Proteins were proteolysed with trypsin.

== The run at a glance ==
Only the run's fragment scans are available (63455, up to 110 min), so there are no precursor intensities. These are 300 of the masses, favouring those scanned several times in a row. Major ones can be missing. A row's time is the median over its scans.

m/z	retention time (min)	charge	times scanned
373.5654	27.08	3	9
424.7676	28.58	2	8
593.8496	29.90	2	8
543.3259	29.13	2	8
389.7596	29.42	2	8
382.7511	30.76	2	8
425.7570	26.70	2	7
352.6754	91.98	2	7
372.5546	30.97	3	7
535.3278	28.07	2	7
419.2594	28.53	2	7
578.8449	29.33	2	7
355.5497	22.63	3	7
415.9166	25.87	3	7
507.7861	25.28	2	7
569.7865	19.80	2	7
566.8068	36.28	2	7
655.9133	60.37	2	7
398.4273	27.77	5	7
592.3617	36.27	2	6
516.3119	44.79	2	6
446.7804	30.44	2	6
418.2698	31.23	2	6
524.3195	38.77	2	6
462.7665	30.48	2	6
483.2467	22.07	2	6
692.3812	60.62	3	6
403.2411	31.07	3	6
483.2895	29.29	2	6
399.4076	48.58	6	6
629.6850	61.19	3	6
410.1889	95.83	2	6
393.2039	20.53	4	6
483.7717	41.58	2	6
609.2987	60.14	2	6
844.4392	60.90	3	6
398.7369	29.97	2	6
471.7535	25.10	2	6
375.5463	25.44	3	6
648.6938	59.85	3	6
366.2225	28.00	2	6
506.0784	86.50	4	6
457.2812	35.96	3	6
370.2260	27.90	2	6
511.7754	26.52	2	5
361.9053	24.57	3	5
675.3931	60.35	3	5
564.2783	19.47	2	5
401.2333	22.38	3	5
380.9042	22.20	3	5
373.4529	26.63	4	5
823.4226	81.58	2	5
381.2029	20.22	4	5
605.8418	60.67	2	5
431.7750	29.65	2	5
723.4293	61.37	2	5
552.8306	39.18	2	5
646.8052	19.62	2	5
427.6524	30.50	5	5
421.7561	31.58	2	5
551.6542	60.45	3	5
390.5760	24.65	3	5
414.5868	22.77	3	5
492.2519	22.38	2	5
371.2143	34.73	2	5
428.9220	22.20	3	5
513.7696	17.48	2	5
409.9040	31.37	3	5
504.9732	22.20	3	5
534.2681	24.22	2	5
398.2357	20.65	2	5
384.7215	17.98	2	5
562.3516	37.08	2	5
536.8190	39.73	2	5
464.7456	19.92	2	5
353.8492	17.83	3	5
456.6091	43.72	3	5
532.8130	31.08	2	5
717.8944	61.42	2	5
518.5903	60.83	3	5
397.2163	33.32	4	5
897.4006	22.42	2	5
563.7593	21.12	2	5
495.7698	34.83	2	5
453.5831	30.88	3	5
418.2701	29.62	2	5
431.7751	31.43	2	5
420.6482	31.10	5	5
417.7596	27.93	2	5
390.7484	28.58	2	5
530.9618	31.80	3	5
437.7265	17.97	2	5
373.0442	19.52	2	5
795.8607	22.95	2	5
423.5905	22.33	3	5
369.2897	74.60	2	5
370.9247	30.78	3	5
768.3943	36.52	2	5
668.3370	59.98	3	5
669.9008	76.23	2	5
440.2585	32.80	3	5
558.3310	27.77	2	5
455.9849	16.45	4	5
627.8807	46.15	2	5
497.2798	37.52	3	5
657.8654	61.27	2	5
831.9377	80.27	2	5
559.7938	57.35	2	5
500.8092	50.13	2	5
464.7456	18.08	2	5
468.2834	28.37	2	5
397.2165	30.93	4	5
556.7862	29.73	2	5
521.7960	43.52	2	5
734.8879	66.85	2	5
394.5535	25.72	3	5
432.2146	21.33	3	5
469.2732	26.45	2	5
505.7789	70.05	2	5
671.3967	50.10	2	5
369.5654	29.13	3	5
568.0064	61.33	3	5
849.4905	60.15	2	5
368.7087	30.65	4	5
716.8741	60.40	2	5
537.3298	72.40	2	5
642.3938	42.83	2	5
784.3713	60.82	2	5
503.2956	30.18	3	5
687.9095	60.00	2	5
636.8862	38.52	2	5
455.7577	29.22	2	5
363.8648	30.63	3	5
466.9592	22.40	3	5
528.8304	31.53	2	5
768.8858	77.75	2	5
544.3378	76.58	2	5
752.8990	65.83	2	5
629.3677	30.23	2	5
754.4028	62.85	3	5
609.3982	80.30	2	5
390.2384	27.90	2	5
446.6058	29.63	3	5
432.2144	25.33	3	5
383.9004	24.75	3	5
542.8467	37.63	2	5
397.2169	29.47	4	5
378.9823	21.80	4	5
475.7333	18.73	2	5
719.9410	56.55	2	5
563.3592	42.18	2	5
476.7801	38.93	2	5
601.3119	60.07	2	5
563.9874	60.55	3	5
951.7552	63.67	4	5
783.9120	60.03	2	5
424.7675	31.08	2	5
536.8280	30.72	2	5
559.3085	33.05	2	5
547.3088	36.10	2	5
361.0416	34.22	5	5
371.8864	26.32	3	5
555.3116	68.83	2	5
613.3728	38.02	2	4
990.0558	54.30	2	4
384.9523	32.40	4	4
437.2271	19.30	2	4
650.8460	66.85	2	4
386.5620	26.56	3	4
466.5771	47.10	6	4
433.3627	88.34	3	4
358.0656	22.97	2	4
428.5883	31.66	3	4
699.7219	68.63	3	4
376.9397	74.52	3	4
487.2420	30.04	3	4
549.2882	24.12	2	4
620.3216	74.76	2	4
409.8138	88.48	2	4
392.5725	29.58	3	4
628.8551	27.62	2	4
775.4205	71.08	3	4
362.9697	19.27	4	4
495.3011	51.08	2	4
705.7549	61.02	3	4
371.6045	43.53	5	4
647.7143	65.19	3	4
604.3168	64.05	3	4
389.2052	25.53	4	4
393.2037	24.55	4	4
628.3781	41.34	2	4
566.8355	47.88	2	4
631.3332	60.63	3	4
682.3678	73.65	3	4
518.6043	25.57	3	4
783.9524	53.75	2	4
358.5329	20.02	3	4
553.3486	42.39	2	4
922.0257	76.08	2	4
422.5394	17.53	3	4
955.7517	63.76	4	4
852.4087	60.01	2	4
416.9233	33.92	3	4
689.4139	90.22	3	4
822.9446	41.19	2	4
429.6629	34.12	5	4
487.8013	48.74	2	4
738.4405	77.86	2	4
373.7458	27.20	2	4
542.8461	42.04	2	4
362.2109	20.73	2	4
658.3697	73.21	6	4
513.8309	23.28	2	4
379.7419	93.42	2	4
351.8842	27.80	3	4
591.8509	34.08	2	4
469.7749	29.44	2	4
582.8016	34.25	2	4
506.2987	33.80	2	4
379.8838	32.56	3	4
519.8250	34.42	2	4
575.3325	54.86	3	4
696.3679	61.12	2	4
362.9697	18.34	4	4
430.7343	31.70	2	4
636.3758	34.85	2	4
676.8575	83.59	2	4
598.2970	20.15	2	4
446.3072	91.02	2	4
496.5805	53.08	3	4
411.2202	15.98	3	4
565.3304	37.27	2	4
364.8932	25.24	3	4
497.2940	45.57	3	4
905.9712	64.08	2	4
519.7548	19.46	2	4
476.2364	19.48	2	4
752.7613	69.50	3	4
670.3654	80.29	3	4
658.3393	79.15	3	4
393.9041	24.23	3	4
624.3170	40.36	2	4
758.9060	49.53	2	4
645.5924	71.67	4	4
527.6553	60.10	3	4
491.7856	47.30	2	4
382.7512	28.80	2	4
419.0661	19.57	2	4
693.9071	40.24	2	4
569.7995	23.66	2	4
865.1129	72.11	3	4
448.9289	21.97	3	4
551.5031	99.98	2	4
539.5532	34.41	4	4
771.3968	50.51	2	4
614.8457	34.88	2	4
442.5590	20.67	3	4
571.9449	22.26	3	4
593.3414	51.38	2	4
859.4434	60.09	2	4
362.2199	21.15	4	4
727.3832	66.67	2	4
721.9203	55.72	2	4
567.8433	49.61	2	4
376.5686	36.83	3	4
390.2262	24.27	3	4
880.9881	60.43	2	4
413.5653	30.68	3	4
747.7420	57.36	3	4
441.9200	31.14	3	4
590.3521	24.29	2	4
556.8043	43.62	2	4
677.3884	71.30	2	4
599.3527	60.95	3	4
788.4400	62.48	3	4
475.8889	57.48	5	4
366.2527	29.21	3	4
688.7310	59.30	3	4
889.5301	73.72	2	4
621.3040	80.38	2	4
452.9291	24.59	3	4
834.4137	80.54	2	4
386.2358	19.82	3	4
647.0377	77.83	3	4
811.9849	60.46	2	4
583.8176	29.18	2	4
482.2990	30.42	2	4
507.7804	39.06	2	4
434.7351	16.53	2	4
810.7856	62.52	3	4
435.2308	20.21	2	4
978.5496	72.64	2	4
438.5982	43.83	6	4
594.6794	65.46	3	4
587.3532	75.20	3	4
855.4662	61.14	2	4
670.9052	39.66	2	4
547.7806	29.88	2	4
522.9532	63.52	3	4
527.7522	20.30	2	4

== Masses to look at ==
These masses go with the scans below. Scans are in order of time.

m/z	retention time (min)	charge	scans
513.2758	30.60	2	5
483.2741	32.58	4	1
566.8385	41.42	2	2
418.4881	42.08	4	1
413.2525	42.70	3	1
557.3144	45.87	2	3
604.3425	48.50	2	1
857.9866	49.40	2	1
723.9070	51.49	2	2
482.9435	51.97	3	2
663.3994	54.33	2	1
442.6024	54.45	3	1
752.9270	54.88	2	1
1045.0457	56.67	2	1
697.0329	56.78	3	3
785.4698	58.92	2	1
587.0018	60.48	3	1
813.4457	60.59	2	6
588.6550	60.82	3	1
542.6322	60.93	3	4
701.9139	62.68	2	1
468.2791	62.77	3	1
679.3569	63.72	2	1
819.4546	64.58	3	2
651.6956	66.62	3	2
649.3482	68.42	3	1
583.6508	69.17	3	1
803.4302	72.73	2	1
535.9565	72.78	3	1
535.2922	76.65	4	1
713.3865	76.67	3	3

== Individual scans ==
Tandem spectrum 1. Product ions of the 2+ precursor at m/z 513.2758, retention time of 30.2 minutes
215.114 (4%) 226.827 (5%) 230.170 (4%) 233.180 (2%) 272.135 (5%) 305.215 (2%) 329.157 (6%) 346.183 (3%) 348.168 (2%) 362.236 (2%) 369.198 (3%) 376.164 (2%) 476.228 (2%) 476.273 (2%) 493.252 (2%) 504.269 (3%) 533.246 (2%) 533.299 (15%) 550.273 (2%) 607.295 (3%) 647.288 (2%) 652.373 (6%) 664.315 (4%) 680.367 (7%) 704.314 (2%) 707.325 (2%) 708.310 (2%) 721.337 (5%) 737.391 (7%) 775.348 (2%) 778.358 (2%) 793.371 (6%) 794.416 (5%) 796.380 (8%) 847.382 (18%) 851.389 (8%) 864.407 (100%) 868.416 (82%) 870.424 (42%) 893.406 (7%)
Fragment matches: y2-17 at 215.114, y3-17 at 272.135, intact tag at 305.215, y4-17 at 329.157, y4 at 346.183, b1 at 362.236, y5-17 at 476.228, b3 at 476.273, y5 at 493.252, parent-18^2+ at 504.269, y6-17 at 533.246, b4 at 533.299, y6 at 550.273, y7 at 607.295, y8-17 at 647.288, a5 at 652.373, y8 at 664.315, b5 at 680.367, b6 at 737.391, b7 at 794.416
Proposed sequence: (tmtpro)-GGGGFGGGR
Chance of being right: 99%

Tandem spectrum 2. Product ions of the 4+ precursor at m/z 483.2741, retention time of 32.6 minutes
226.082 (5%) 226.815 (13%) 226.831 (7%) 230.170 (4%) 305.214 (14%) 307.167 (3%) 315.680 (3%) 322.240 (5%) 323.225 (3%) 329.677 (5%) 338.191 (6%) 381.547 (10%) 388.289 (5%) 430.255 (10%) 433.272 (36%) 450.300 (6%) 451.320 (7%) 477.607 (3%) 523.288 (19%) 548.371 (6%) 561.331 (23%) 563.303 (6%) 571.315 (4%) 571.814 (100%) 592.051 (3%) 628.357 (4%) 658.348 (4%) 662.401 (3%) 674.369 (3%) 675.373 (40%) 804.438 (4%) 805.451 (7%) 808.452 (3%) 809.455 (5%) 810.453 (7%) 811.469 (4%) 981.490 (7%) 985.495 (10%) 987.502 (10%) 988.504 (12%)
Fragment matches: intact tag at 305.214, y7^3+ at 381.547, y4^2+ at 430.255, b1 at 433.272, y1 at 451.320, y6^2+ at 523.288, b2 at 561.331, y7-17^2+ at 563.303, y7^2+ at 571.814, y8^2+ at 628.357, b3-17 at 658.348, b3 at 675.373
Proposed sequence: (tmtpro)-QQNLPGEHRDK(tmtpro)
Chance of being right: 99%

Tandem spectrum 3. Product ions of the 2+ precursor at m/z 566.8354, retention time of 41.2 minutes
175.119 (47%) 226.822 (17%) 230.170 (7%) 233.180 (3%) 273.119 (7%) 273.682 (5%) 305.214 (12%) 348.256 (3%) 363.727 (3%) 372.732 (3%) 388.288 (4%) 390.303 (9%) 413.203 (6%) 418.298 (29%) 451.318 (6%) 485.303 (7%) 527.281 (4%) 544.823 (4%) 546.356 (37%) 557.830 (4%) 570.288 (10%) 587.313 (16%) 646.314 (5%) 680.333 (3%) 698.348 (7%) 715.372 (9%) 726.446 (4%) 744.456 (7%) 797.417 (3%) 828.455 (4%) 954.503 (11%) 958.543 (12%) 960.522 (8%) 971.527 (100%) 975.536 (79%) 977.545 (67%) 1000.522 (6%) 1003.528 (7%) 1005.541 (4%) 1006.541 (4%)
Fragment matches: y1 at 175.119, y2-17 at 273.119, intact tag at 305.214, a1 at 390.303, int(PTVD) at 413.203, b1 at 418.298, b2 at 546.356, parent-18^2+ at 557.830, y5-17 at 570.288, y5 at 587.313, y6-17 at 698.348, y6 at 715.372, b4-18 at 726.446, b4 at 744.456, b6 at 958.543
Proposed sequence: (tmtpro)-IQPTVDR
Chance of being right: 95%

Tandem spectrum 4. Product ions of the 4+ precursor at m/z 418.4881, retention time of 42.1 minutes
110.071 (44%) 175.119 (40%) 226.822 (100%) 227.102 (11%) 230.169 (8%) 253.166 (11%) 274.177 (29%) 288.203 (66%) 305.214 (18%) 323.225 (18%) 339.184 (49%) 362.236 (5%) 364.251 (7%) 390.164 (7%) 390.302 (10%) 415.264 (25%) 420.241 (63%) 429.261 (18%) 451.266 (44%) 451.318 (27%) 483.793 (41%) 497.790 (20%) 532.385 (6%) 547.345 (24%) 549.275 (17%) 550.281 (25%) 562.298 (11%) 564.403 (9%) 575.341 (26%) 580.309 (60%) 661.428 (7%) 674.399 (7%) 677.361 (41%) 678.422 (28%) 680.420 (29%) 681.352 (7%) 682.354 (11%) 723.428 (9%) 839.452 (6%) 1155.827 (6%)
Fragment matches: immonium H at 110.071, y1 at 175.119, int(PE) at 227.102, y2 at 288.203, intact tag at 305.214, y5^2+ at 339.184, int(PEY) at 390.164, b1 at 420.241, b5^2+ at 429.261, y3 at 451.266, b6^2+ at 497.790, y4-18 at 562.298, y4 at 580.309, a3 at 661.428, y5 at 677.361
Proposed sequence: (tmtpro)-DLRPAHPEYIR
Chance of being right: 99%

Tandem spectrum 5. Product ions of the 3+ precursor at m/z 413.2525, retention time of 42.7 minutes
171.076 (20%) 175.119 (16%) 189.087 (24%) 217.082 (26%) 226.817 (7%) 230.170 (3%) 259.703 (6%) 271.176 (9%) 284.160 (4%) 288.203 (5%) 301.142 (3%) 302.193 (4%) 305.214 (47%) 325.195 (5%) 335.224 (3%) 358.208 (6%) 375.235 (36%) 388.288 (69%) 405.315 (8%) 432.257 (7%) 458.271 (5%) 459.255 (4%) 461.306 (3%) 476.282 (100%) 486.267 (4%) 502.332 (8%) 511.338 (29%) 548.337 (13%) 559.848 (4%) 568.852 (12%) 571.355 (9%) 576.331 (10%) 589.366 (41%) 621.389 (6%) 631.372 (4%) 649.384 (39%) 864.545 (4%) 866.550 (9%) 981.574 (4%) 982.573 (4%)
Fragment matches: y1 at 175.119, a2 at 189.087, b2 at 217.082, y2-17 at 271.176, y2 at 288.203, intact tag at 305.214, b3^2+ at 325.195, y3-17 at 358.208, y3 at 375.235, b5^2+ at 432.257, y4-18 at 458.271, y4-17 at 459.255, y4 at 476.282, y6-18^2+ at 502.332, y6^2+ at 511.338, int(DK(tmtpro)) at 548.337, y7-18^2+ at 559.848, y7^2+ at 568.852, y5-18 at 571.355, y5 at 589.366, a3 at 621.389, b3-18 at 631.372, b3 at 649.384
Proposed sequence: TDK(tmtpro)LTSLR
Chance of being right: 99%

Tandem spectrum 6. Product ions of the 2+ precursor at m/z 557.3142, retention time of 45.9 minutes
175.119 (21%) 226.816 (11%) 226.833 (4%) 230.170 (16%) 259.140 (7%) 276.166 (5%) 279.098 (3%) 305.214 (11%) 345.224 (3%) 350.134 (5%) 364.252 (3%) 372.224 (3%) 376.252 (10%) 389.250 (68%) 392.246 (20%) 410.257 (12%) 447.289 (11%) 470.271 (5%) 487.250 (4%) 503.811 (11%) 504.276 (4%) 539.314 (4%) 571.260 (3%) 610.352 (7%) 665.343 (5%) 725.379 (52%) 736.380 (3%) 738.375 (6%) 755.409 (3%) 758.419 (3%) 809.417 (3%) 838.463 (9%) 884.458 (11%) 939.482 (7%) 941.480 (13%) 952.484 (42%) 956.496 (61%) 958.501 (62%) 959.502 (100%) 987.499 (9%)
Fragment matches: y1 at 175.119, y2-17 at 259.140, y2 at 276.166, intact tag at 305.214, int(AYD) at 350.134, y3-17 at 372.224, b1 at 376.252, y3 at 389.250, b2 at 447.289, y4-17 at 487.250, y4 at 504.276, b3 at 610.352, b4 at 725.379, y6 at 738.375, b5 at 838.463
Proposed sequence: (tmtpro)-AAYDLTR
Chance of being right: 99%

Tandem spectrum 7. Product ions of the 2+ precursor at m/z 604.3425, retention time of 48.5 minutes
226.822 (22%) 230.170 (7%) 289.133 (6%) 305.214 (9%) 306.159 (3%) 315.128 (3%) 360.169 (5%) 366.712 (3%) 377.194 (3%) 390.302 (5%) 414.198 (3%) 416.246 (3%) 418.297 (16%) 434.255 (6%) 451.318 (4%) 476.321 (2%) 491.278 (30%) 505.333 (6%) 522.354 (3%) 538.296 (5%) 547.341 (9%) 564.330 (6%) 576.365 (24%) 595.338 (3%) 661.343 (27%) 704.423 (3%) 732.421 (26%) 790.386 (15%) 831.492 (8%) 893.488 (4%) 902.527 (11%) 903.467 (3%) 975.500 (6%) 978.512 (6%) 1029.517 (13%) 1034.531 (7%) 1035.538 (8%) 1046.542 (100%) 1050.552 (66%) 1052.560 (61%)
Fragment matches: y2-17 at 289.133, intact tag at 305.214, y2 at 306.159, int(EGQ) at 315.128, y3-17 at 360.169, y3 at 377.194, a1 at 390.302, int(EGQV) at 414.198, b1 at 418.297, b2 at 547.341, a3 at 576.365, parent-18^2+ at 595.338, y6 at 661.343, a4 at 704.423, b4 at 732.421, y7 at 790.386, b5 at 831.492, b6 at 902.527
Proposed sequence: (tmtpro)-IEGQVAMR
Chance of being right: 99%

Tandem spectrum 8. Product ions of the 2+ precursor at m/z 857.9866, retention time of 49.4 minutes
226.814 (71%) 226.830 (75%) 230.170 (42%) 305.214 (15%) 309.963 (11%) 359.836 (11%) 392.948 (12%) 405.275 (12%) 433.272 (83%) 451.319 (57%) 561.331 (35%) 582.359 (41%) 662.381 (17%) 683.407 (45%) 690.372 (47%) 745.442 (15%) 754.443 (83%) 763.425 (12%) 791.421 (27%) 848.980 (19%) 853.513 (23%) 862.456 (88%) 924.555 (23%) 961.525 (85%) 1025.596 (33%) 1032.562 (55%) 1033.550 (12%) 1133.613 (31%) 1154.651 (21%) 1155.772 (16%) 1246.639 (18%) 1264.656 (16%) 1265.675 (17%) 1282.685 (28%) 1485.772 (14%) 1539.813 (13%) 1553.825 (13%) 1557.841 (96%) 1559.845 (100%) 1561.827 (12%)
Fragment matches: intact tag at 305.214, a1 at 405.275, b1 at 433.272, y1 at 451.319, b2 at 561.331, y2 at 582.359, a3 at 662.381, y3 at 683.407, b3 at 690.372, y4 at 754.443, a4 at 763.425, b4 at 791.421, parent-18^2+ at 848.980, y5 at 853.513, b5 at 862.456, y6 at 924.555, b6 at 961.525, y7 at 1025.596, b7 at 1032.562, b8 at 1133.613, b9-18 at 1246.639, b9 at 1264.656, y9-17 at 1265.675
Proposed sequence: (tmtpro)-QQETAVATMK(tmtpro)
Chance of being right: 99%

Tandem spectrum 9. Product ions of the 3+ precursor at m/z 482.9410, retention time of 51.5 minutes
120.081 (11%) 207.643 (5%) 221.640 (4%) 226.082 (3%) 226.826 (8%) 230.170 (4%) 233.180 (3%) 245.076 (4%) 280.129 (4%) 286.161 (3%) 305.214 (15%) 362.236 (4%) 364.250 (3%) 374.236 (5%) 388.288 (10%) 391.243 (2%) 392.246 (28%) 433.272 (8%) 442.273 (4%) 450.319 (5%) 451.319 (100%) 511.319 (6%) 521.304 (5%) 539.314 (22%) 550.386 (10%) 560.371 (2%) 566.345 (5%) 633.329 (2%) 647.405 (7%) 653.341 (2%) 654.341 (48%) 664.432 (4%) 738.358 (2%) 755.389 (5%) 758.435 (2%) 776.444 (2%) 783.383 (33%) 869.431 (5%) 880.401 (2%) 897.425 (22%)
Fragment matches: immonium F at 120.081, int(DE) at 245.076, intact tag at 305.214, a1 at 364.250, b1 at 392.246, y1 at 451.319, a2 at 511.319, b2-18 at 521.304, b2 at 539.314, y2 at 550.386, y3-17 at 647.405, b3 at 654.341, y3 at 664.432, a4 at 755.389, y4-17 at 776.444, b4 at 783.383, a5 at 869.431, b5-17 at 880.401, b5 at 897.425
Proposed sequence: (tmtpro)-SFDENVK(tmtpro)
Chance of being right: 99%

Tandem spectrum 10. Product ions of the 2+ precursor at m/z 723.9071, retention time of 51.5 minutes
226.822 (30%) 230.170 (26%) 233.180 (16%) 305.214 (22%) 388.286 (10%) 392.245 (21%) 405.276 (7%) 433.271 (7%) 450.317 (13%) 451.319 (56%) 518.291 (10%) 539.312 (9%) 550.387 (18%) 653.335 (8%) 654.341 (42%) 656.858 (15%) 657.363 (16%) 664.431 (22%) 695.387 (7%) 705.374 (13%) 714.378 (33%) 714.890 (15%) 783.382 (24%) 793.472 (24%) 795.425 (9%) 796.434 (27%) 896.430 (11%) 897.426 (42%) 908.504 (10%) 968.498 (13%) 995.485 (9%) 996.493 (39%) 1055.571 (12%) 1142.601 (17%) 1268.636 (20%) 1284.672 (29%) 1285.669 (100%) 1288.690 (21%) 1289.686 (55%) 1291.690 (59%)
The same neutral mass as scan 9, in a different charge state and at about the same time. The peaks in common include scan 9's b1, b2, b3, b4, b5, y1, y2 and y3.
Fragment matches: intact tag at 305.214, b1 at 392.245, y1 at 451.319, b2 at 539.312, y2 at 550.387, b3 at 654.341, y3 at 664.431, b4 at 783.382, y4 at 793.472, b5 at 897.426, y5 at 908.504, a6 at 968.498, b6 at 996.493, y6 at 1055.571
Proposed sequence: (tmtpro)-SFDENVK(tmtpro)
Chance of being right: 99%

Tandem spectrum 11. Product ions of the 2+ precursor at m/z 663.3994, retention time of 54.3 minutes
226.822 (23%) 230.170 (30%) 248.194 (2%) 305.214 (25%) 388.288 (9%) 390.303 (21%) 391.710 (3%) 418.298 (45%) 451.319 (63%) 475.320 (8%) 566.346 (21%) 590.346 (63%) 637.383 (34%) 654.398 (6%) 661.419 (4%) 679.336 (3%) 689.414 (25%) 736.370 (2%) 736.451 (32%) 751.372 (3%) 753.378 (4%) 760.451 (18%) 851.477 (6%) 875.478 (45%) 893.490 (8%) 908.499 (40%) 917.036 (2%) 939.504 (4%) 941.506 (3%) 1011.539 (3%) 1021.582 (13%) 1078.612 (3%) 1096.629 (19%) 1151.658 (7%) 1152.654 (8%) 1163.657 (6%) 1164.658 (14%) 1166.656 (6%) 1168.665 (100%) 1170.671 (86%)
Fragment matches: intact tag at 305.214, a1 at 390.303, b1 at 418.298, y1 at 451.319, b2 at 475.320, y2 at 566.346, b3 at 590.346, y3 at 637.383, parent-18^2+ at 654.398, a4 at 661.419, b4 at 689.414, y4 at 736.451, b5 at 760.451, y5 at 851.477, b6 at 875.478, y6 at 908.499
Proposed sequence: (tmtpro)-IGDVADK(tmtpro)
Chance of being right: 99%

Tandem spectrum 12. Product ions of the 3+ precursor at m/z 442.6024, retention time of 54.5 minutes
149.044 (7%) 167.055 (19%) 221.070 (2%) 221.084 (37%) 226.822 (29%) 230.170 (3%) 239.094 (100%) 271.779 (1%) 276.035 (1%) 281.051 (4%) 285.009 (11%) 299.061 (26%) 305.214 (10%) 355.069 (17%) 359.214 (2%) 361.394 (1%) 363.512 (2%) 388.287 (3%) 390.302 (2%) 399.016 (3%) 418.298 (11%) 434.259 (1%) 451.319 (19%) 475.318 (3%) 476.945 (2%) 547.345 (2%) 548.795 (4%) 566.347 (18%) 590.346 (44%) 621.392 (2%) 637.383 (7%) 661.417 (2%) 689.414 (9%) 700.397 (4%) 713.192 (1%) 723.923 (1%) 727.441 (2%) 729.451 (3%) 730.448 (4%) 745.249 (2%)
The same neutral mass as scan 11, in a different charge state and at about the same time. Shared peaks include scan 11's b1, b2, b3, b4, y1, y2 and y3.
Fragment matches: intact tag at 305.214, a1 at 390.302, b1 at 418.298, y1 at 451.319, b2 at 475.318, y2 at 566.347, b3 at 590.346, y3 at 637.383, a4 at 661.417, b4 at 689.414
Proposed sequence: (tmtpro)-IGDVADK(tmtpro)
Chance of being right: 98%

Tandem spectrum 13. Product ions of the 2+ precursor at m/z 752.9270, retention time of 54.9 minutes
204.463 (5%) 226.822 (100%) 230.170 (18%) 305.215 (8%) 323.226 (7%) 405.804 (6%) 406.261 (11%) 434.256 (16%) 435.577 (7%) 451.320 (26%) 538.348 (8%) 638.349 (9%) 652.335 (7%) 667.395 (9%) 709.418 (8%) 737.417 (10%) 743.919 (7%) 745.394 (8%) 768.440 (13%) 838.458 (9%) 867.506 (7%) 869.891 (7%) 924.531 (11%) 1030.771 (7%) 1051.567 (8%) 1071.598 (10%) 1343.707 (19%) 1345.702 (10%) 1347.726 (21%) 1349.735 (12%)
Fragment matches: intact tag at 305.215, a1 at 406.261, b1 at 434.256, y1 at 451.320, y2 at 538.348, b3 at 638.349, y3 at 667.395, a4 at 709.418, b4 at 737.417, parent-18^2+ at 743.919, y4 at 768.440, b5 at 838.458, y5 at 867.506, y6 at 924.531, y7 at 1071.598
Proposed sequence: (tmtpro)-EFGVTESK(tmtpro)
Chance of being right: 99%

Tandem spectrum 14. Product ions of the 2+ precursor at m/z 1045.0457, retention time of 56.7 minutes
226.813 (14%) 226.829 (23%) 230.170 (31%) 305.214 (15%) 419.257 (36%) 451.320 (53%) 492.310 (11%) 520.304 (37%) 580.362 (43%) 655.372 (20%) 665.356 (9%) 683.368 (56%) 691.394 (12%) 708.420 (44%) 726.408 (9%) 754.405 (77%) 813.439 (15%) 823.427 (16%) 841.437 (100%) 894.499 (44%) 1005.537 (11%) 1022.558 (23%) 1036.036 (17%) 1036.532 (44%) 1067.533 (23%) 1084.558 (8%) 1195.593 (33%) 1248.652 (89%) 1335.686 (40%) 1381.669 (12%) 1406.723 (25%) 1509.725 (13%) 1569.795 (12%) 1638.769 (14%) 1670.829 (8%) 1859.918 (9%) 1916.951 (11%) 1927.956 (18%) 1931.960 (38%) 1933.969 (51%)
Fragment matches: intact tag at 305.214, b1 at 419.257, y1 at 451.320, a2 at 492.310, b2 at 520.304, y2 at 580.362, a3 at 655.372, b3-18 at 665.356, b3 at 683.368, y3-17 at 691.394, y3 at 708.420, a4 at 726.408, b4 at 754.405, a5 at 813.439, b5-18 at 823.427, b5 at 841.437, y4 at 894.499, y5-17 at 1005.537, y5 at 1022.558, parent-18^2+ at 1036.036, parent-17^2+ at 1036.532, b7 at 1067.533, b8 at 1195.593, y7 at 1248.652, y8 at 1335.686, b9 at 1381.669, y9 at 1406.723, b10 at 1509.725, y10 at 1569.795, b11 at 1638.769, y11 at 1670.829
Proposed sequence: (tmtpro)-NTYASPEQWQEK(tmtpro)
Chance of being right: 99%

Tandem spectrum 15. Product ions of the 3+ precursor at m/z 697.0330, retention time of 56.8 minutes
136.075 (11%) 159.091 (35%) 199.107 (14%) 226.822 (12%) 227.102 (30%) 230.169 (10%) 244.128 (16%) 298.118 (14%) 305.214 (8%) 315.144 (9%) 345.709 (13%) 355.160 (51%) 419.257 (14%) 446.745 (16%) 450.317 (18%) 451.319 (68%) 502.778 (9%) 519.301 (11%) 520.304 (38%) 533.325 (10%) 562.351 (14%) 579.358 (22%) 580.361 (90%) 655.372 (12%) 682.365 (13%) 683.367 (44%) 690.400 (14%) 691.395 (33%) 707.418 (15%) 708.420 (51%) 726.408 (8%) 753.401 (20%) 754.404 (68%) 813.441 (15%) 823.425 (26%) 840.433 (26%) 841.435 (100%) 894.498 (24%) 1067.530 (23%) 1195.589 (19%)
Same neutral mass as scan 14, in a different charge state and at about the same time. The peaks in common include scan 14's b4, b5, b7, b8, y1, y2, y3 and y4.
Fragment matches: immonium Y at 136.075, immonium W at 159.091, int(PE-28) at 199.107, int(PE) at 227.102, intact tag at 305.214, int(QW) at 315.144, y3-18^2+ at 345.709, int(PEQ) at 355.160, b1 at 419.257, y1 at 451.319, y5-18^2+ at 502.778, b2 at 520.304, y2-18 at 562.351, y2 at 580.361, a3 at 655.372, b3 at 683.367, y3-17 at 691.395, y3 at 708.420, a4 at 726.408, b4 at 754.404, a5 at 813.441, b5-18 at 823.425, b5 at 841.435, y4 at 894.498, b7 at 1067.530, b8 at 1195.589
Proposed sequence: (tmtpro)-NTYASPEQWQEK(tmtpro)
Chance of being right: 99%

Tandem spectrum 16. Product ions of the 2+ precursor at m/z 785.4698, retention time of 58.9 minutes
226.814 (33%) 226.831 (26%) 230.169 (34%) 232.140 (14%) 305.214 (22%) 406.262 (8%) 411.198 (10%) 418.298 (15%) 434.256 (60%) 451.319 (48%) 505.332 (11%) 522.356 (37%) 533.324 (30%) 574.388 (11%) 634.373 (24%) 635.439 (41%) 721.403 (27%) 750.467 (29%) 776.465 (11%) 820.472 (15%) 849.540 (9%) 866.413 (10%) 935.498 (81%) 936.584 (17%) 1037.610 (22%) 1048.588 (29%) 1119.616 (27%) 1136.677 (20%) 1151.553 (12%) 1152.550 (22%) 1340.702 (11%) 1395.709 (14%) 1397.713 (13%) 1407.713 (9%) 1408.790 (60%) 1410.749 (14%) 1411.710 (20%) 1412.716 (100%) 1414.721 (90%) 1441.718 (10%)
Fragment matches: intact tag at 305.214, a1 at 406.262, b1 at 434.256, y1 at 451.319, a2 at 505.332, y2 at 522.356, b2 at 533.324, b3 at 634.373, y3 at 635.439, b4 at 721.403, y4 at 750.467, parent-18^2+ at 776.465, b5 at 820.472, y5 at 849.540, b6 at 935.498, y7 at 1037.610, b7 at 1048.588, b8 at 1119.616, y8 at 1136.677
Proposed sequence: (tmtpro)-EVTSVDIAK(tmtpro)
Chance of being right: 99%

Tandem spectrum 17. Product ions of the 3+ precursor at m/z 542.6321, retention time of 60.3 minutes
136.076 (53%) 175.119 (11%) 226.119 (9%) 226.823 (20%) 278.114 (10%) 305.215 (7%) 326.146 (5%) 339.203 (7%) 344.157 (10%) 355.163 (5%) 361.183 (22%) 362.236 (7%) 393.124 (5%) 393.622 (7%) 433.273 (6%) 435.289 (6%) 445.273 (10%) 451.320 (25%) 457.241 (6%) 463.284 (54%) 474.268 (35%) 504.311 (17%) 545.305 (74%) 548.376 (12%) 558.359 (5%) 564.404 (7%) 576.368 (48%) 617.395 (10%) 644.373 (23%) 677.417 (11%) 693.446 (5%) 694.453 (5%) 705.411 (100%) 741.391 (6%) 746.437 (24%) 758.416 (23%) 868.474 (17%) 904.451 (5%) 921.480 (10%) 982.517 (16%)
Fragment matches: immonium Y at 136.076, y1 at 175.119, int(YN) at 278.114, intact tag at 305.215, y3-17 at 344.157, y3 at 361.183, b1 at 362.236, a2 at 435.289, b2-18 at 445.273, y4-17 at 457.241, b2 at 463.284, y4 at 474.268, y5 at 545.305, a3 at 548.376, b3-18 at 558.359, b3 at 576.368, y6 at 644.373, a4 at 677.417, b4 at 705.411, y7-17 at 741.391, y7 at 758.416, b5 at 868.474, y8-17 at 904.451, y8 at 921.480, b6 at 982.517
Proposed sequence: (tmtpro)-GTIEYNVALGER
Chance of being right: 99%

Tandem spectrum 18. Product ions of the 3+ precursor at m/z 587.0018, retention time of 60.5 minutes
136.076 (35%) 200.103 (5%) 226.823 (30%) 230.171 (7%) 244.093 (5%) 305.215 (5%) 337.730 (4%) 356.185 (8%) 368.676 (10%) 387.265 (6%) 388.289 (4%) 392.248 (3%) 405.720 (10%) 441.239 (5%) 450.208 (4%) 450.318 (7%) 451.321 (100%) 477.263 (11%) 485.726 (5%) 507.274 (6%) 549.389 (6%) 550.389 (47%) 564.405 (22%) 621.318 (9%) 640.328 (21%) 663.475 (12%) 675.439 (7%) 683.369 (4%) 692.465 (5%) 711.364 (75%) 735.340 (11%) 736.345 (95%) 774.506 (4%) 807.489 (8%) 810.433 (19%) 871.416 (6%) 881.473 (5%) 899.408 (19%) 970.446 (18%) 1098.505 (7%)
Fragment matches: immonium Y at 136.076, int(DQ) at 244.093, intact tag at 305.215, y1 at 451.321, b2 at 477.263, y2 at 564.405, b3 at 640.328, y3-17 at 675.439, a4 at 683.369, y3 at 692.465, b4 at 711.364, y4 at 807.489, b5 at 810.433, b6 at 881.473
Proposed sequence: (tmtpro)-GDYAVAADQLK(tmtpro)
Chance of being right: 99%
Likely interfering peptide: (tmtpro)-SDNDYAQLVK(tmtpro) (3+, m/z 587.66): b2 at 507.274, y2 at 550.389, b3 at 621.318, y3 at 663.475, b4 at 736.345, b5 at 899.408, b6 at 970.446, b7 at 1098.505

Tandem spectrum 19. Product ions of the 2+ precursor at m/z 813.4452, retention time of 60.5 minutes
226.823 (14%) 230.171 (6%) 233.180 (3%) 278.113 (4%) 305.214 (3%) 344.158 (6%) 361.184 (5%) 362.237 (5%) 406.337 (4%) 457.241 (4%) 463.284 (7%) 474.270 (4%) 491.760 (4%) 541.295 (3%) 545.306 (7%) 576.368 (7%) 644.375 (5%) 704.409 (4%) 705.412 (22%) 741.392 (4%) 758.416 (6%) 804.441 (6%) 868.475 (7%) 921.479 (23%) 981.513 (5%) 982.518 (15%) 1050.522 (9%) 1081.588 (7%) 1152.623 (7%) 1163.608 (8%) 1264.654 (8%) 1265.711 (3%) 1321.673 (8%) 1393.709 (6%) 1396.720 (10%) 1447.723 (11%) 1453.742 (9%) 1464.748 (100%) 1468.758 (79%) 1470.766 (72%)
The same neutral mass as scan 17, at another charge and at about the same time. The peaks in common include scan 17's b5, b6, y3, y4, y5, y6, y7 and y8.
Fragment matches: intact tag at 305.214, y3-17 at 344.158, y3 at 361.184, b1 at 362.237, y4-17 at 457.241, b2 at 463.284, y4 at 474.270, y5 at 545.306, b3 at 576.368, y6 at 644.375, b4 at 705.412, y7-17 at 741.392, y7 at 758.416, parent-18^2+ at 804.441, b5 at 868.475, y8 at 921.479, b6 at 982.518, y9 at 1050.522, b7 at 1081.588, b8 at 1152.623, y10 at 1163.608, y11 at 1264.654, b9 at 1265.711
Proposed sequence: (tmtpro)-GTIEYNVALGER
Chance of being right: 99%

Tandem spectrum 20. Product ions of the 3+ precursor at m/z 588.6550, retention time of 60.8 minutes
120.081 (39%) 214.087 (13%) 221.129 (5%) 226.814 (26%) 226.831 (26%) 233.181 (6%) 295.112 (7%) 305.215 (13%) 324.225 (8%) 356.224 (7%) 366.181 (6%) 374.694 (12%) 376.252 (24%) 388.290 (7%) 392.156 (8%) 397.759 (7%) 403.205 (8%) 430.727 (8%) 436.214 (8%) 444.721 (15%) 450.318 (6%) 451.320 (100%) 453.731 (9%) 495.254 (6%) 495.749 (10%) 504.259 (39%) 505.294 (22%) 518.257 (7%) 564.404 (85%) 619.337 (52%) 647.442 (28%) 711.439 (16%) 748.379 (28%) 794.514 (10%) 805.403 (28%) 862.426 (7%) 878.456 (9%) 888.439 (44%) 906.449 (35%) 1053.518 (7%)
Fragment matches: immonium F at 120.081, int(FM(ox)) at 295.112, intact tag at 305.215, y3-64^2+ at 324.225, y3^2+ at 356.224, b1 at 376.252, y1 at 451.320, b2 at 505.294, y2 at 564.404, b3 at 619.337, y3-64 at 647.442, y3 at 711.439, b4 at 748.379, y4-64 at 794.514, b5 at 805.403, a6 at 878.456, b6-18 at 888.439, b6 at 906.449, b7 at 1053.518
Proposed sequence: (tmtpro)-AENEGTFM(ox)LK(tmtpro)
Chance of being right: 99%

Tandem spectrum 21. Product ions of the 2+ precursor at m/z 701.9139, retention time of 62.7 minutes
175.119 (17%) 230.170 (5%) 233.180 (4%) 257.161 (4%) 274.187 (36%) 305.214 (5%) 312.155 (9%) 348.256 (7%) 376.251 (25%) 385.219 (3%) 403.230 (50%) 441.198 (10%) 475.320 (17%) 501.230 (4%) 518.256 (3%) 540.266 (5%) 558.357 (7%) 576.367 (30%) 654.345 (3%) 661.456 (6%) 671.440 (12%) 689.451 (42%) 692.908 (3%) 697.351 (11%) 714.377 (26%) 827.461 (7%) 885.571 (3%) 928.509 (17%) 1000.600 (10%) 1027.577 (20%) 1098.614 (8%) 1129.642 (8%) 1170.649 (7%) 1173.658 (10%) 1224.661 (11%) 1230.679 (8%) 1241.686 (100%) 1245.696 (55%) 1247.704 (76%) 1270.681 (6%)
Fragment matches: y1 at 175.119, y2-17 at 257.161, y2 at 274.187, intact tag at 305.214, int(PVD) at 312.155, a1 at 348.256, b1 at 376.251, y3-18 at 385.219, y3 at 403.230, int(PVDE) at 441.198, b2 at 475.320, y4-17 at 501.230, y4 at 518.256, int(PVDEV) at 540.266, b3-18 at 558.357, b3 at 576.367, a4 at 661.456, b4-18 at 671.440, b4 at 689.451, parent-18^2+ at 692.908, y6-17 at 697.351, y6 at 714.377, y7 at 827.461, b6 at 885.571, y8 at 928.509, b7 at 1000.600, y9 at 1027.577, b8 at 1129.642
Proposed sequence: (tmtpro)-AVTIPVDEVR
Chance of being right: 99%

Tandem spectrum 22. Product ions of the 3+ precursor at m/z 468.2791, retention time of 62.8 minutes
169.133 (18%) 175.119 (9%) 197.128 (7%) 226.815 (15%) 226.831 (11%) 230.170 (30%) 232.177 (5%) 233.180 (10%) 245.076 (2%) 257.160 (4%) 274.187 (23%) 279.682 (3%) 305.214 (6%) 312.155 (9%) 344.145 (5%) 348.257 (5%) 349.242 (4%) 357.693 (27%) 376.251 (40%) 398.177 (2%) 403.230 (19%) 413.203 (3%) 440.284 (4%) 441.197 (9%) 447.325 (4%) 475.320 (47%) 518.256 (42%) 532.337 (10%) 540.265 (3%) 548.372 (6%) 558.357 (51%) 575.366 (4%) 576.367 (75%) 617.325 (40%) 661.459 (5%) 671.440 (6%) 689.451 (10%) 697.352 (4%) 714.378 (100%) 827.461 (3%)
Same neutral mass as scan 21, in a different charge state and at about the same time. The peaks in common include that scan's b3, b4, y1, y2, y3, y4, y6 and y7.
Fragment matches: int(PV-28) at 169.133, y1 at 175.119, int(PV) at 197.128, int(DE) at 245.076, y2-17 at 257.160, y2 at 274.187, intact tag at 305.214, int(PVD) at 312.155, int(VDE) at 344.145, a1 at 348.257, y6^2+ at 357.693, b1 at 376.251, y3 at 403.230, int(PVDE) at 441.197, a2 at 447.325, b2 at 475.320, y4 at 518.256, int(PVDEV) at 540.265, a3 at 548.372, b3-18 at 558.357, b3 at 576.367, y5 at 617.325, a4 at 661.459, b4-18 at 671.440, b4 at 689.451, y6-17 at 697.352, y6 at 714.378, y7 at 827.461
Proposed sequence: (tmtpro)-AVTIPVDEVR
Chance of being right: 99%

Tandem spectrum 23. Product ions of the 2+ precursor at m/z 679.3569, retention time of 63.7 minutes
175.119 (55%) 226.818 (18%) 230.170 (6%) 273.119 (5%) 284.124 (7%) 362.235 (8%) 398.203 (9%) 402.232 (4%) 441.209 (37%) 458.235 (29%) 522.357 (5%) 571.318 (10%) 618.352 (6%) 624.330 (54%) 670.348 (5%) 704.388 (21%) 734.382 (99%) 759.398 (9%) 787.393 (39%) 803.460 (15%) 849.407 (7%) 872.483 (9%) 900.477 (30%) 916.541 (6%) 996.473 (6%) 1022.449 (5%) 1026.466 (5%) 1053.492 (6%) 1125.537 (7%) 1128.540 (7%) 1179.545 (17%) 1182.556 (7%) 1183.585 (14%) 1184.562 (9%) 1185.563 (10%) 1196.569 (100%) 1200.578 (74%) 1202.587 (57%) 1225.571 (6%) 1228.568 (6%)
Fragment matches: y1 at 175.119, y2-17 at 273.119, int(PAD) at 284.124, b1 at 362.235, y4-17 at 441.209, y4 at 458.235, y5 at 571.318, b3 at 624.330, parent-18^2+ at 670.348, y6 at 734.382, a4 at 759.398, b4 at 787.393, y7 at 849.407, a5 at 872.483, b5 at 900.477, y8 at 996.473, b8 at 1183.585
Proposed sequence: (tmtpro)-GFDYLPADR
Chance of being right: 99%

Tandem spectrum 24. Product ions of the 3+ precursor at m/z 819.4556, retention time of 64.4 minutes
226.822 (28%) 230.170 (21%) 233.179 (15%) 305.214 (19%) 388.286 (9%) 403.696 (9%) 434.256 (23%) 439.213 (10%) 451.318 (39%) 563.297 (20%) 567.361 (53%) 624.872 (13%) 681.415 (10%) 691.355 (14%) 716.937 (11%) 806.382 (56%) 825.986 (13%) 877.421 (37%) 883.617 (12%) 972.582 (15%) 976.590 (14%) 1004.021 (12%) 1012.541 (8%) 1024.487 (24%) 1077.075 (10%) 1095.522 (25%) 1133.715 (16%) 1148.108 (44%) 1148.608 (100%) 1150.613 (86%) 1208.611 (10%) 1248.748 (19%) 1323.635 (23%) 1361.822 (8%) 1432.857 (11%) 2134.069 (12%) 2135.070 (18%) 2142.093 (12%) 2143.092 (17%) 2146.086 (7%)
Fragment matches: intact tag at 305.214, b1 at 434.256, y1 at 451.318, b2 at 563.297, y4^2+ at 567.361, y5^2+ at 624.872, y6^2+ at 681.415, b3 at 691.355, y7^2+ at 716.937, b4 at 806.382, y9^2+ at 825.986, b5 at 877.421, y2 at 883.617, b6 at 1024.487, b7 at 1095.522, y4 at 1133.715, b8 at 1208.611, y5 at 1248.748, b9 at 1323.635, y6 at 1361.822, y7 at 1432.857
Proposed sequence: (tmtpro)-EEQDAFAIDSYK(tmtpro)K(tmtpro)
Chance of being right: 99%

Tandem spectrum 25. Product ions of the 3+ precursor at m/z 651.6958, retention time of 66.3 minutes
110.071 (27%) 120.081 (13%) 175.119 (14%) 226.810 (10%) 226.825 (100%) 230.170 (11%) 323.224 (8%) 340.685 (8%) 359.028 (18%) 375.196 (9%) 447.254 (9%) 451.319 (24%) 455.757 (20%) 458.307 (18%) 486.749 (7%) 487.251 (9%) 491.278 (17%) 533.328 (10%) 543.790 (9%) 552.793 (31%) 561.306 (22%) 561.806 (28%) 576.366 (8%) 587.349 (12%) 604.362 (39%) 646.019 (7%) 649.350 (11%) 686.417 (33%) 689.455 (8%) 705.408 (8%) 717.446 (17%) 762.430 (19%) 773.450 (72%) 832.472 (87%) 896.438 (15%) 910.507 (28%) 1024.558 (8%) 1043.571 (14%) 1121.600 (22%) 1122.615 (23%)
Fragment matches: immonium H at 110.071, y1 at 175.119, y8^2+ at 455.757, y4 at 458.307, b2 at 491.278, y10-17^2+ at 552.793, y10^2+ at 561.306, y10^2+ iso1 at 561.806, a3 at 576.366, y5 at 587.349, b3 at 604.362, parent-17^3+ at 646.019, y6 at 686.417, a4 at 689.455, b4 at 717.446, y7 at 773.450, b5 at 832.472, y8 at 910.507, y9 at 1024.558, b7 at 1043.571, y10 at 1121.600
Proposed sequence: (tmtpro)-EGLIDPNHSVQ(deam)IGIR
Chance of being right: 99%

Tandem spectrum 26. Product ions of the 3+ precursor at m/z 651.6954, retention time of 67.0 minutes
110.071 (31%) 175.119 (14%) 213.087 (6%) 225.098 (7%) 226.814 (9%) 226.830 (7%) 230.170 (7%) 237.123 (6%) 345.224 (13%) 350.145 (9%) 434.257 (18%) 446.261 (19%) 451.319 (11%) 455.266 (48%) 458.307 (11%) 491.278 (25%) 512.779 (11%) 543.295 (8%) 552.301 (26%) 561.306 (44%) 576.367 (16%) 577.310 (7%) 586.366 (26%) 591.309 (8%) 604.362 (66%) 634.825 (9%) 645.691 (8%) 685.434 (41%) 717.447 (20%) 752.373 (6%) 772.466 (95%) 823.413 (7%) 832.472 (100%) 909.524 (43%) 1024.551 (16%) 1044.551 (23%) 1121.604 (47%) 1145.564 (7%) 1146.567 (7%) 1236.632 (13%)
The same precursor as scan 25. A modification may sit on another residue here, which would move the fragments between the two sites. Recurring here: that scan's b3, b4, b5, y1, y4, y9, y10 and y10^2+.
Fragment matches: immonium H at 110.071, y1 at 175.119, int(DP) at 213.087, int(HS) at 225.098, y3 at 345.224, int(PN(deam)H) at 350.145, b1 at 434.257, y8-18^2+ at 446.261, y8^2+ at 455.266, y4 at 458.307, b2 at 491.278, y9^2+ at 512.779, y10-18^2+ at 552.301, y10^2+ at 561.306, a3 at 576.367, y5 at 586.366, b8^2+ at 591.309, b3 at 604.362, b9^2+ at 634.825, parent-18^3+ at 645.691, y6 at 685.434, b4 at 717.447, y7 at 772.466, b5 at 832.472, y8 at 909.524, y9 at 1024.551, b7 at 1044.551, y10 at 1121.604, y11 at 1236.632
Proposed sequence: (tmtpro)-EGLIDPN(deam)HSVQIGIR
Chance of being right: 99%

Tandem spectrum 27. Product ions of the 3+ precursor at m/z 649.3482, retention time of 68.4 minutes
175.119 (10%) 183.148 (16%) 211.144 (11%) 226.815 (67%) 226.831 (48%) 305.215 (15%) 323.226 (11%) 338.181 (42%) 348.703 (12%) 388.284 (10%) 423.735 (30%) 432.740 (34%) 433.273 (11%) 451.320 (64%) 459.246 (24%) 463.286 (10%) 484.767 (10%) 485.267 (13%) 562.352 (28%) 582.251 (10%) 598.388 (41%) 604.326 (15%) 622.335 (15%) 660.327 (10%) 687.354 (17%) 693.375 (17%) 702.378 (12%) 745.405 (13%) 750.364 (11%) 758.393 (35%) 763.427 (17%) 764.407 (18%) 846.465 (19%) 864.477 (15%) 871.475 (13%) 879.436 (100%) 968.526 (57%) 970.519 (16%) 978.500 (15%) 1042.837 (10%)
Fragment matches: y1 at 175.119, intact tag at 305.215, y3 at 459.246, y8^2+ at 484.767, b3-18 at 604.326, b3 at 622.335, y5 at 687.354, b4 at 693.375, y6 at 758.393, b5 at 764.407, y7 at 871.475, b6 at 879.436, y8 at 968.526, b7 at 978.500
Proposed sequence: (tmtpro)-ETSAADVPLAIDHFR
Chance of being right: 99%
Likely interfering peptide: (tmtpro)-TGVSNTLENEFK(tmtpro) (3+, m/z 649.69): y1 at 451.320, b2 at 463.286, b3 at 562.352, y2 at 598.388, b5 at 763.427, b6 at 864.477, y5 at 970.519

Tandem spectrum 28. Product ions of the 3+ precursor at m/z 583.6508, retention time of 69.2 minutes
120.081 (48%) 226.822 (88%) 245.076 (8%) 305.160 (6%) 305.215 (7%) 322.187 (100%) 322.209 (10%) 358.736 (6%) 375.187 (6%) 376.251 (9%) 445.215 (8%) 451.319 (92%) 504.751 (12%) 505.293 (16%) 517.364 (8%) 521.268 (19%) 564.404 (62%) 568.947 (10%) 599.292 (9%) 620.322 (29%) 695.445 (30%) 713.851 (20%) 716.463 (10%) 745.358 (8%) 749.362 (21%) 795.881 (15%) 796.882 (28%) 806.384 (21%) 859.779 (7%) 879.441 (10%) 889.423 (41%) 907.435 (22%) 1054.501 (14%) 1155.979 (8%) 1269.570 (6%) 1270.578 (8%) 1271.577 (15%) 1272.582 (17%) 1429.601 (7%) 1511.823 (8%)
Relative to scan 20, this peptide measures about 15.01 Da lighter. Shared peaks include that scan's b1, b2, y1 and y2.
Fragment matches: immonium F at 120.081, int(EN(deam)) at 245.076, intact tag at 305.215, b1 at 376.251, y1 at 451.319, b2 at 505.293, y2 at 564.404, b3 at 620.322, y3 at 695.445, b4 at 749.362, b5 at 806.384, a6 at 879.441, b6-18 at 889.423, b6 at 907.435, b7 at 1054.501
Proposed sequence: (tmtpro)-AEN(deam)EGTFMLK(tmtpro)
Chance of being right: 99%

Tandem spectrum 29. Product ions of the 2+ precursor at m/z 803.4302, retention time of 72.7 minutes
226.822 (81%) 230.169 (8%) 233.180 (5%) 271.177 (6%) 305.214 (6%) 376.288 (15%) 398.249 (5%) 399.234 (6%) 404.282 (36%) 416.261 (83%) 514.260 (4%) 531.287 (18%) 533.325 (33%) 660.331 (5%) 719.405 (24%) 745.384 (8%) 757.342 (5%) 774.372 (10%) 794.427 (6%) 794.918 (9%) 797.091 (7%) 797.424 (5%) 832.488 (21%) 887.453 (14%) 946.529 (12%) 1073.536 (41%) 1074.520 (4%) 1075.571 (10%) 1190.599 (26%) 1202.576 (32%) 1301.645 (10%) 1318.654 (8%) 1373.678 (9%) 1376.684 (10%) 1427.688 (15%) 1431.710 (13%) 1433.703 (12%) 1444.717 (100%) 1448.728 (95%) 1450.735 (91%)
Fragment matches: y2-17 at 271.177, intact tag at 305.214, a1 at 376.288, y3-18 at 398.249, y3-17 at 399.234, b1 at 404.282, y3 at 416.261, y4-17 at 514.260, y4 at 531.287, b2 at 533.325, y5 at 660.331, b3 at 719.405, y6-17 at 757.342, y6 at 774.372, parent-18^2+ at 794.427, parent-17^2+ at 794.918, b4 at 832.488, y7 at 887.453, b5 at 946.529, y8 at 1073.536, b6 at 1075.571, b7 at 1190.599, y9 at 1202.576, b8 at 1318.654
Proposed sequence: (tmtpro)-VEWLNEDQLR
Chance of being right: 95%

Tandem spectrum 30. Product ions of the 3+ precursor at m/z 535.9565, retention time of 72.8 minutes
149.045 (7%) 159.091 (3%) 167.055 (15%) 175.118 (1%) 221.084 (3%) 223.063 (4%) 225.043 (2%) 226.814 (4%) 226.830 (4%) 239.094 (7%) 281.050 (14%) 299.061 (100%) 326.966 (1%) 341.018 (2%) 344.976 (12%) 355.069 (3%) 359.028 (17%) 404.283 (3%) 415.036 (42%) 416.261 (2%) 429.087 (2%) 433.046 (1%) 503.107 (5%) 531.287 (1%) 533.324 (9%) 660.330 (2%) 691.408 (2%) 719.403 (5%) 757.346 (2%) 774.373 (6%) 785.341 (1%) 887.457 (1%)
The same neutral mass as scan 29, at another charge and at about the same time. Recurring here: scan 29's b1, b2, b3, y3, y4, y5, y6 and y7.
Fragment matches: immonium W at 159.091, y1 at 175.118, b1 at 404.283, y3 at 416.261, y4 at 531.287, b2 at 533.324, y5 at 660.330, a3 at 691.408, b3 at 719.403, y6-17 at 757.346, y6 at 774.373, y7 at 887.457
Proposed sequence: (tmtpro)-VEWLNEDQLR
Chance of being right: 85%

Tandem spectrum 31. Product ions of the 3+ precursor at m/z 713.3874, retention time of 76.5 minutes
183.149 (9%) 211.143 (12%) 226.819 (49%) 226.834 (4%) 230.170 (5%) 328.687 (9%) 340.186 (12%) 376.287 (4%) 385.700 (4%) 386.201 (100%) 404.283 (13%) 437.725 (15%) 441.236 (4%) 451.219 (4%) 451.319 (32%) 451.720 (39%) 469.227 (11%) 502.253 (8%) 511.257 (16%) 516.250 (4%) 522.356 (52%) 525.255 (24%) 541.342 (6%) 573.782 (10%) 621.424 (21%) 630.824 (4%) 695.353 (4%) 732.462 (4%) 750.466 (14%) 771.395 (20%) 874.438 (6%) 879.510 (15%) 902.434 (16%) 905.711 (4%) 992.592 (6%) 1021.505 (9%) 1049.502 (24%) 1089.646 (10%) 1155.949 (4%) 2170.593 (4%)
Fragment matches: int(PL-28) at 183.149, int(PL) at 211.143, b3^2+ at 328.687, int(PLE) at 340.186, a1 at 376.287, b4^2+ at 386.201, b1 at 404.283, y1 at 451.319, b5^2+ at 451.720, int(PLEE) at 469.227, b6-18^2+ at 516.250, y2 at 522.356, b6^2+ at 525.255, b2 at 541.342, b7^2+ at 573.782, y3 at 621.424, y4-18 at 732.462, y4 at 750.466, b4 at 771.395, a5 at 874.438, y5 at 879.510, b5 at 902.434, y6 at 992.592, a6 at 1021.505, b6 at 1049.502, y7 at 1089.646
Proposed sequence: (tmtpro)-VHDDMFPLEEVAK(tmtpro)
Chance of being right: 99%

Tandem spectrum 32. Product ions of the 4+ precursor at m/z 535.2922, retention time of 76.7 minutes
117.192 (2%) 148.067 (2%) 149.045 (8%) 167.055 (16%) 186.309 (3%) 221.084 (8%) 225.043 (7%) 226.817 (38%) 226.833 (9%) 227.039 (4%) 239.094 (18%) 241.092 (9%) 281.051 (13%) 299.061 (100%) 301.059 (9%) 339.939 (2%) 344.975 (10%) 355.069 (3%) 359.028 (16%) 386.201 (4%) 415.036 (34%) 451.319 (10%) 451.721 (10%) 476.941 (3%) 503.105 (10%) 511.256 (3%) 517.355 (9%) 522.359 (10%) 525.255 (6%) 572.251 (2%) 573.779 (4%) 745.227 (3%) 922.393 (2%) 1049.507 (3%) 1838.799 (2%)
Same neutral mass as scan 31, in a different charge state and at about the same time. The peaks in common include that scan's b4^2+, b5^2+, b6, b6^2+, b7^2+, y1 and y2.
Fragment matches: b4^2+ at 386.201, y1 at 451.319, b5^2+ at 451.721, y2 at 522.359, b6^2+ at 525.255, b7^2+ at 573.779, b6 at 1049.507
Proposed sequence: (tmtpro)-VHDDMFPLEEVAK(tmtpro)
Chance of being right: 90%

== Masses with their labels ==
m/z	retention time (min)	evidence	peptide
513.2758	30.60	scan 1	(tmtpro)-GGGGFGGGR
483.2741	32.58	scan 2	(tmtpro)-QQNLPGEHRDK(tmtpro)
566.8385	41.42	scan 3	(tmtpro)-IQPTVDR
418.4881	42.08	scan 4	(tmtpro)-DLRPAHPEYIR
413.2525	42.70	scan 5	TDK(tmtpro)LTSLR
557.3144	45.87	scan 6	(tmtpro)-AAYDLTR
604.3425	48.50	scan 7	(tmtpro)-IEGQVAMR
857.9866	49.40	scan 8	(tmtpro)-QQETAVATMK(tmtpro)
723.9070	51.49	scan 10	(tmtpro)-SFDENVK(tmtpro)
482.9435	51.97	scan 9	(tmtpro)-SFDENVK(tmtpro)
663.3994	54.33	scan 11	(tmtpro)-IGDVADK(tmtpro)
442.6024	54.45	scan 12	(tmtpro)-IGDVADK(tmtpro)
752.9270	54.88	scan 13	(tmtpro)-EFGVTESK(tmtpro)
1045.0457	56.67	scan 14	(tmtpro)-NTYASPEQWQEK(tmtpro)
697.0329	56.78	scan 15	(tmtpro)-NTYASPEQWQEK(tmtpro)
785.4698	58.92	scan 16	(tmtpro)-EVTSVDIAK(tmtpro)
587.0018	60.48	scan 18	(tmtpro)-GDYAVAADQLK(tmtpro)
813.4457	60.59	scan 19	(tmtpro)-GTIEYNVALGER
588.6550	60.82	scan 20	(tmtpro)-AENEGTFM(ox)LK(tmtpro)
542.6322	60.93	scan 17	(tmtpro)-GTIEYNVALGER
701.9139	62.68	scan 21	(tmtpro)-AVTIPVDEVR
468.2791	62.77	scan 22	(tmtpro)-AVTIPVDEVR
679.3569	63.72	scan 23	(tmtpro)-GFDYLPADR
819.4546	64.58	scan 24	(tmtpro)-EEQDAFAIDSYK(tmtpro)K(tmtpro)
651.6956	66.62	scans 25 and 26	(tmtpro)-EGLIDPN(deam)HSVQIGIR
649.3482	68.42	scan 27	(tmtpro)-ETSAADVPLAIDHFR
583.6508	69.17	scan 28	(tmtpro)-AEN(deam)EGTFMLK(tmtpro)
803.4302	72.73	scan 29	(tmtpro)-VEWLNEDQLR
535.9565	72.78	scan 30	(tmtpro)-VEWLNEDQLR
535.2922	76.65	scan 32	(tmtpro)-VHDDMFPLEEVAK(tmtpro)
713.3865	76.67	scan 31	(tmtpro)-VHDDMFPLEEVAK(tmtpro)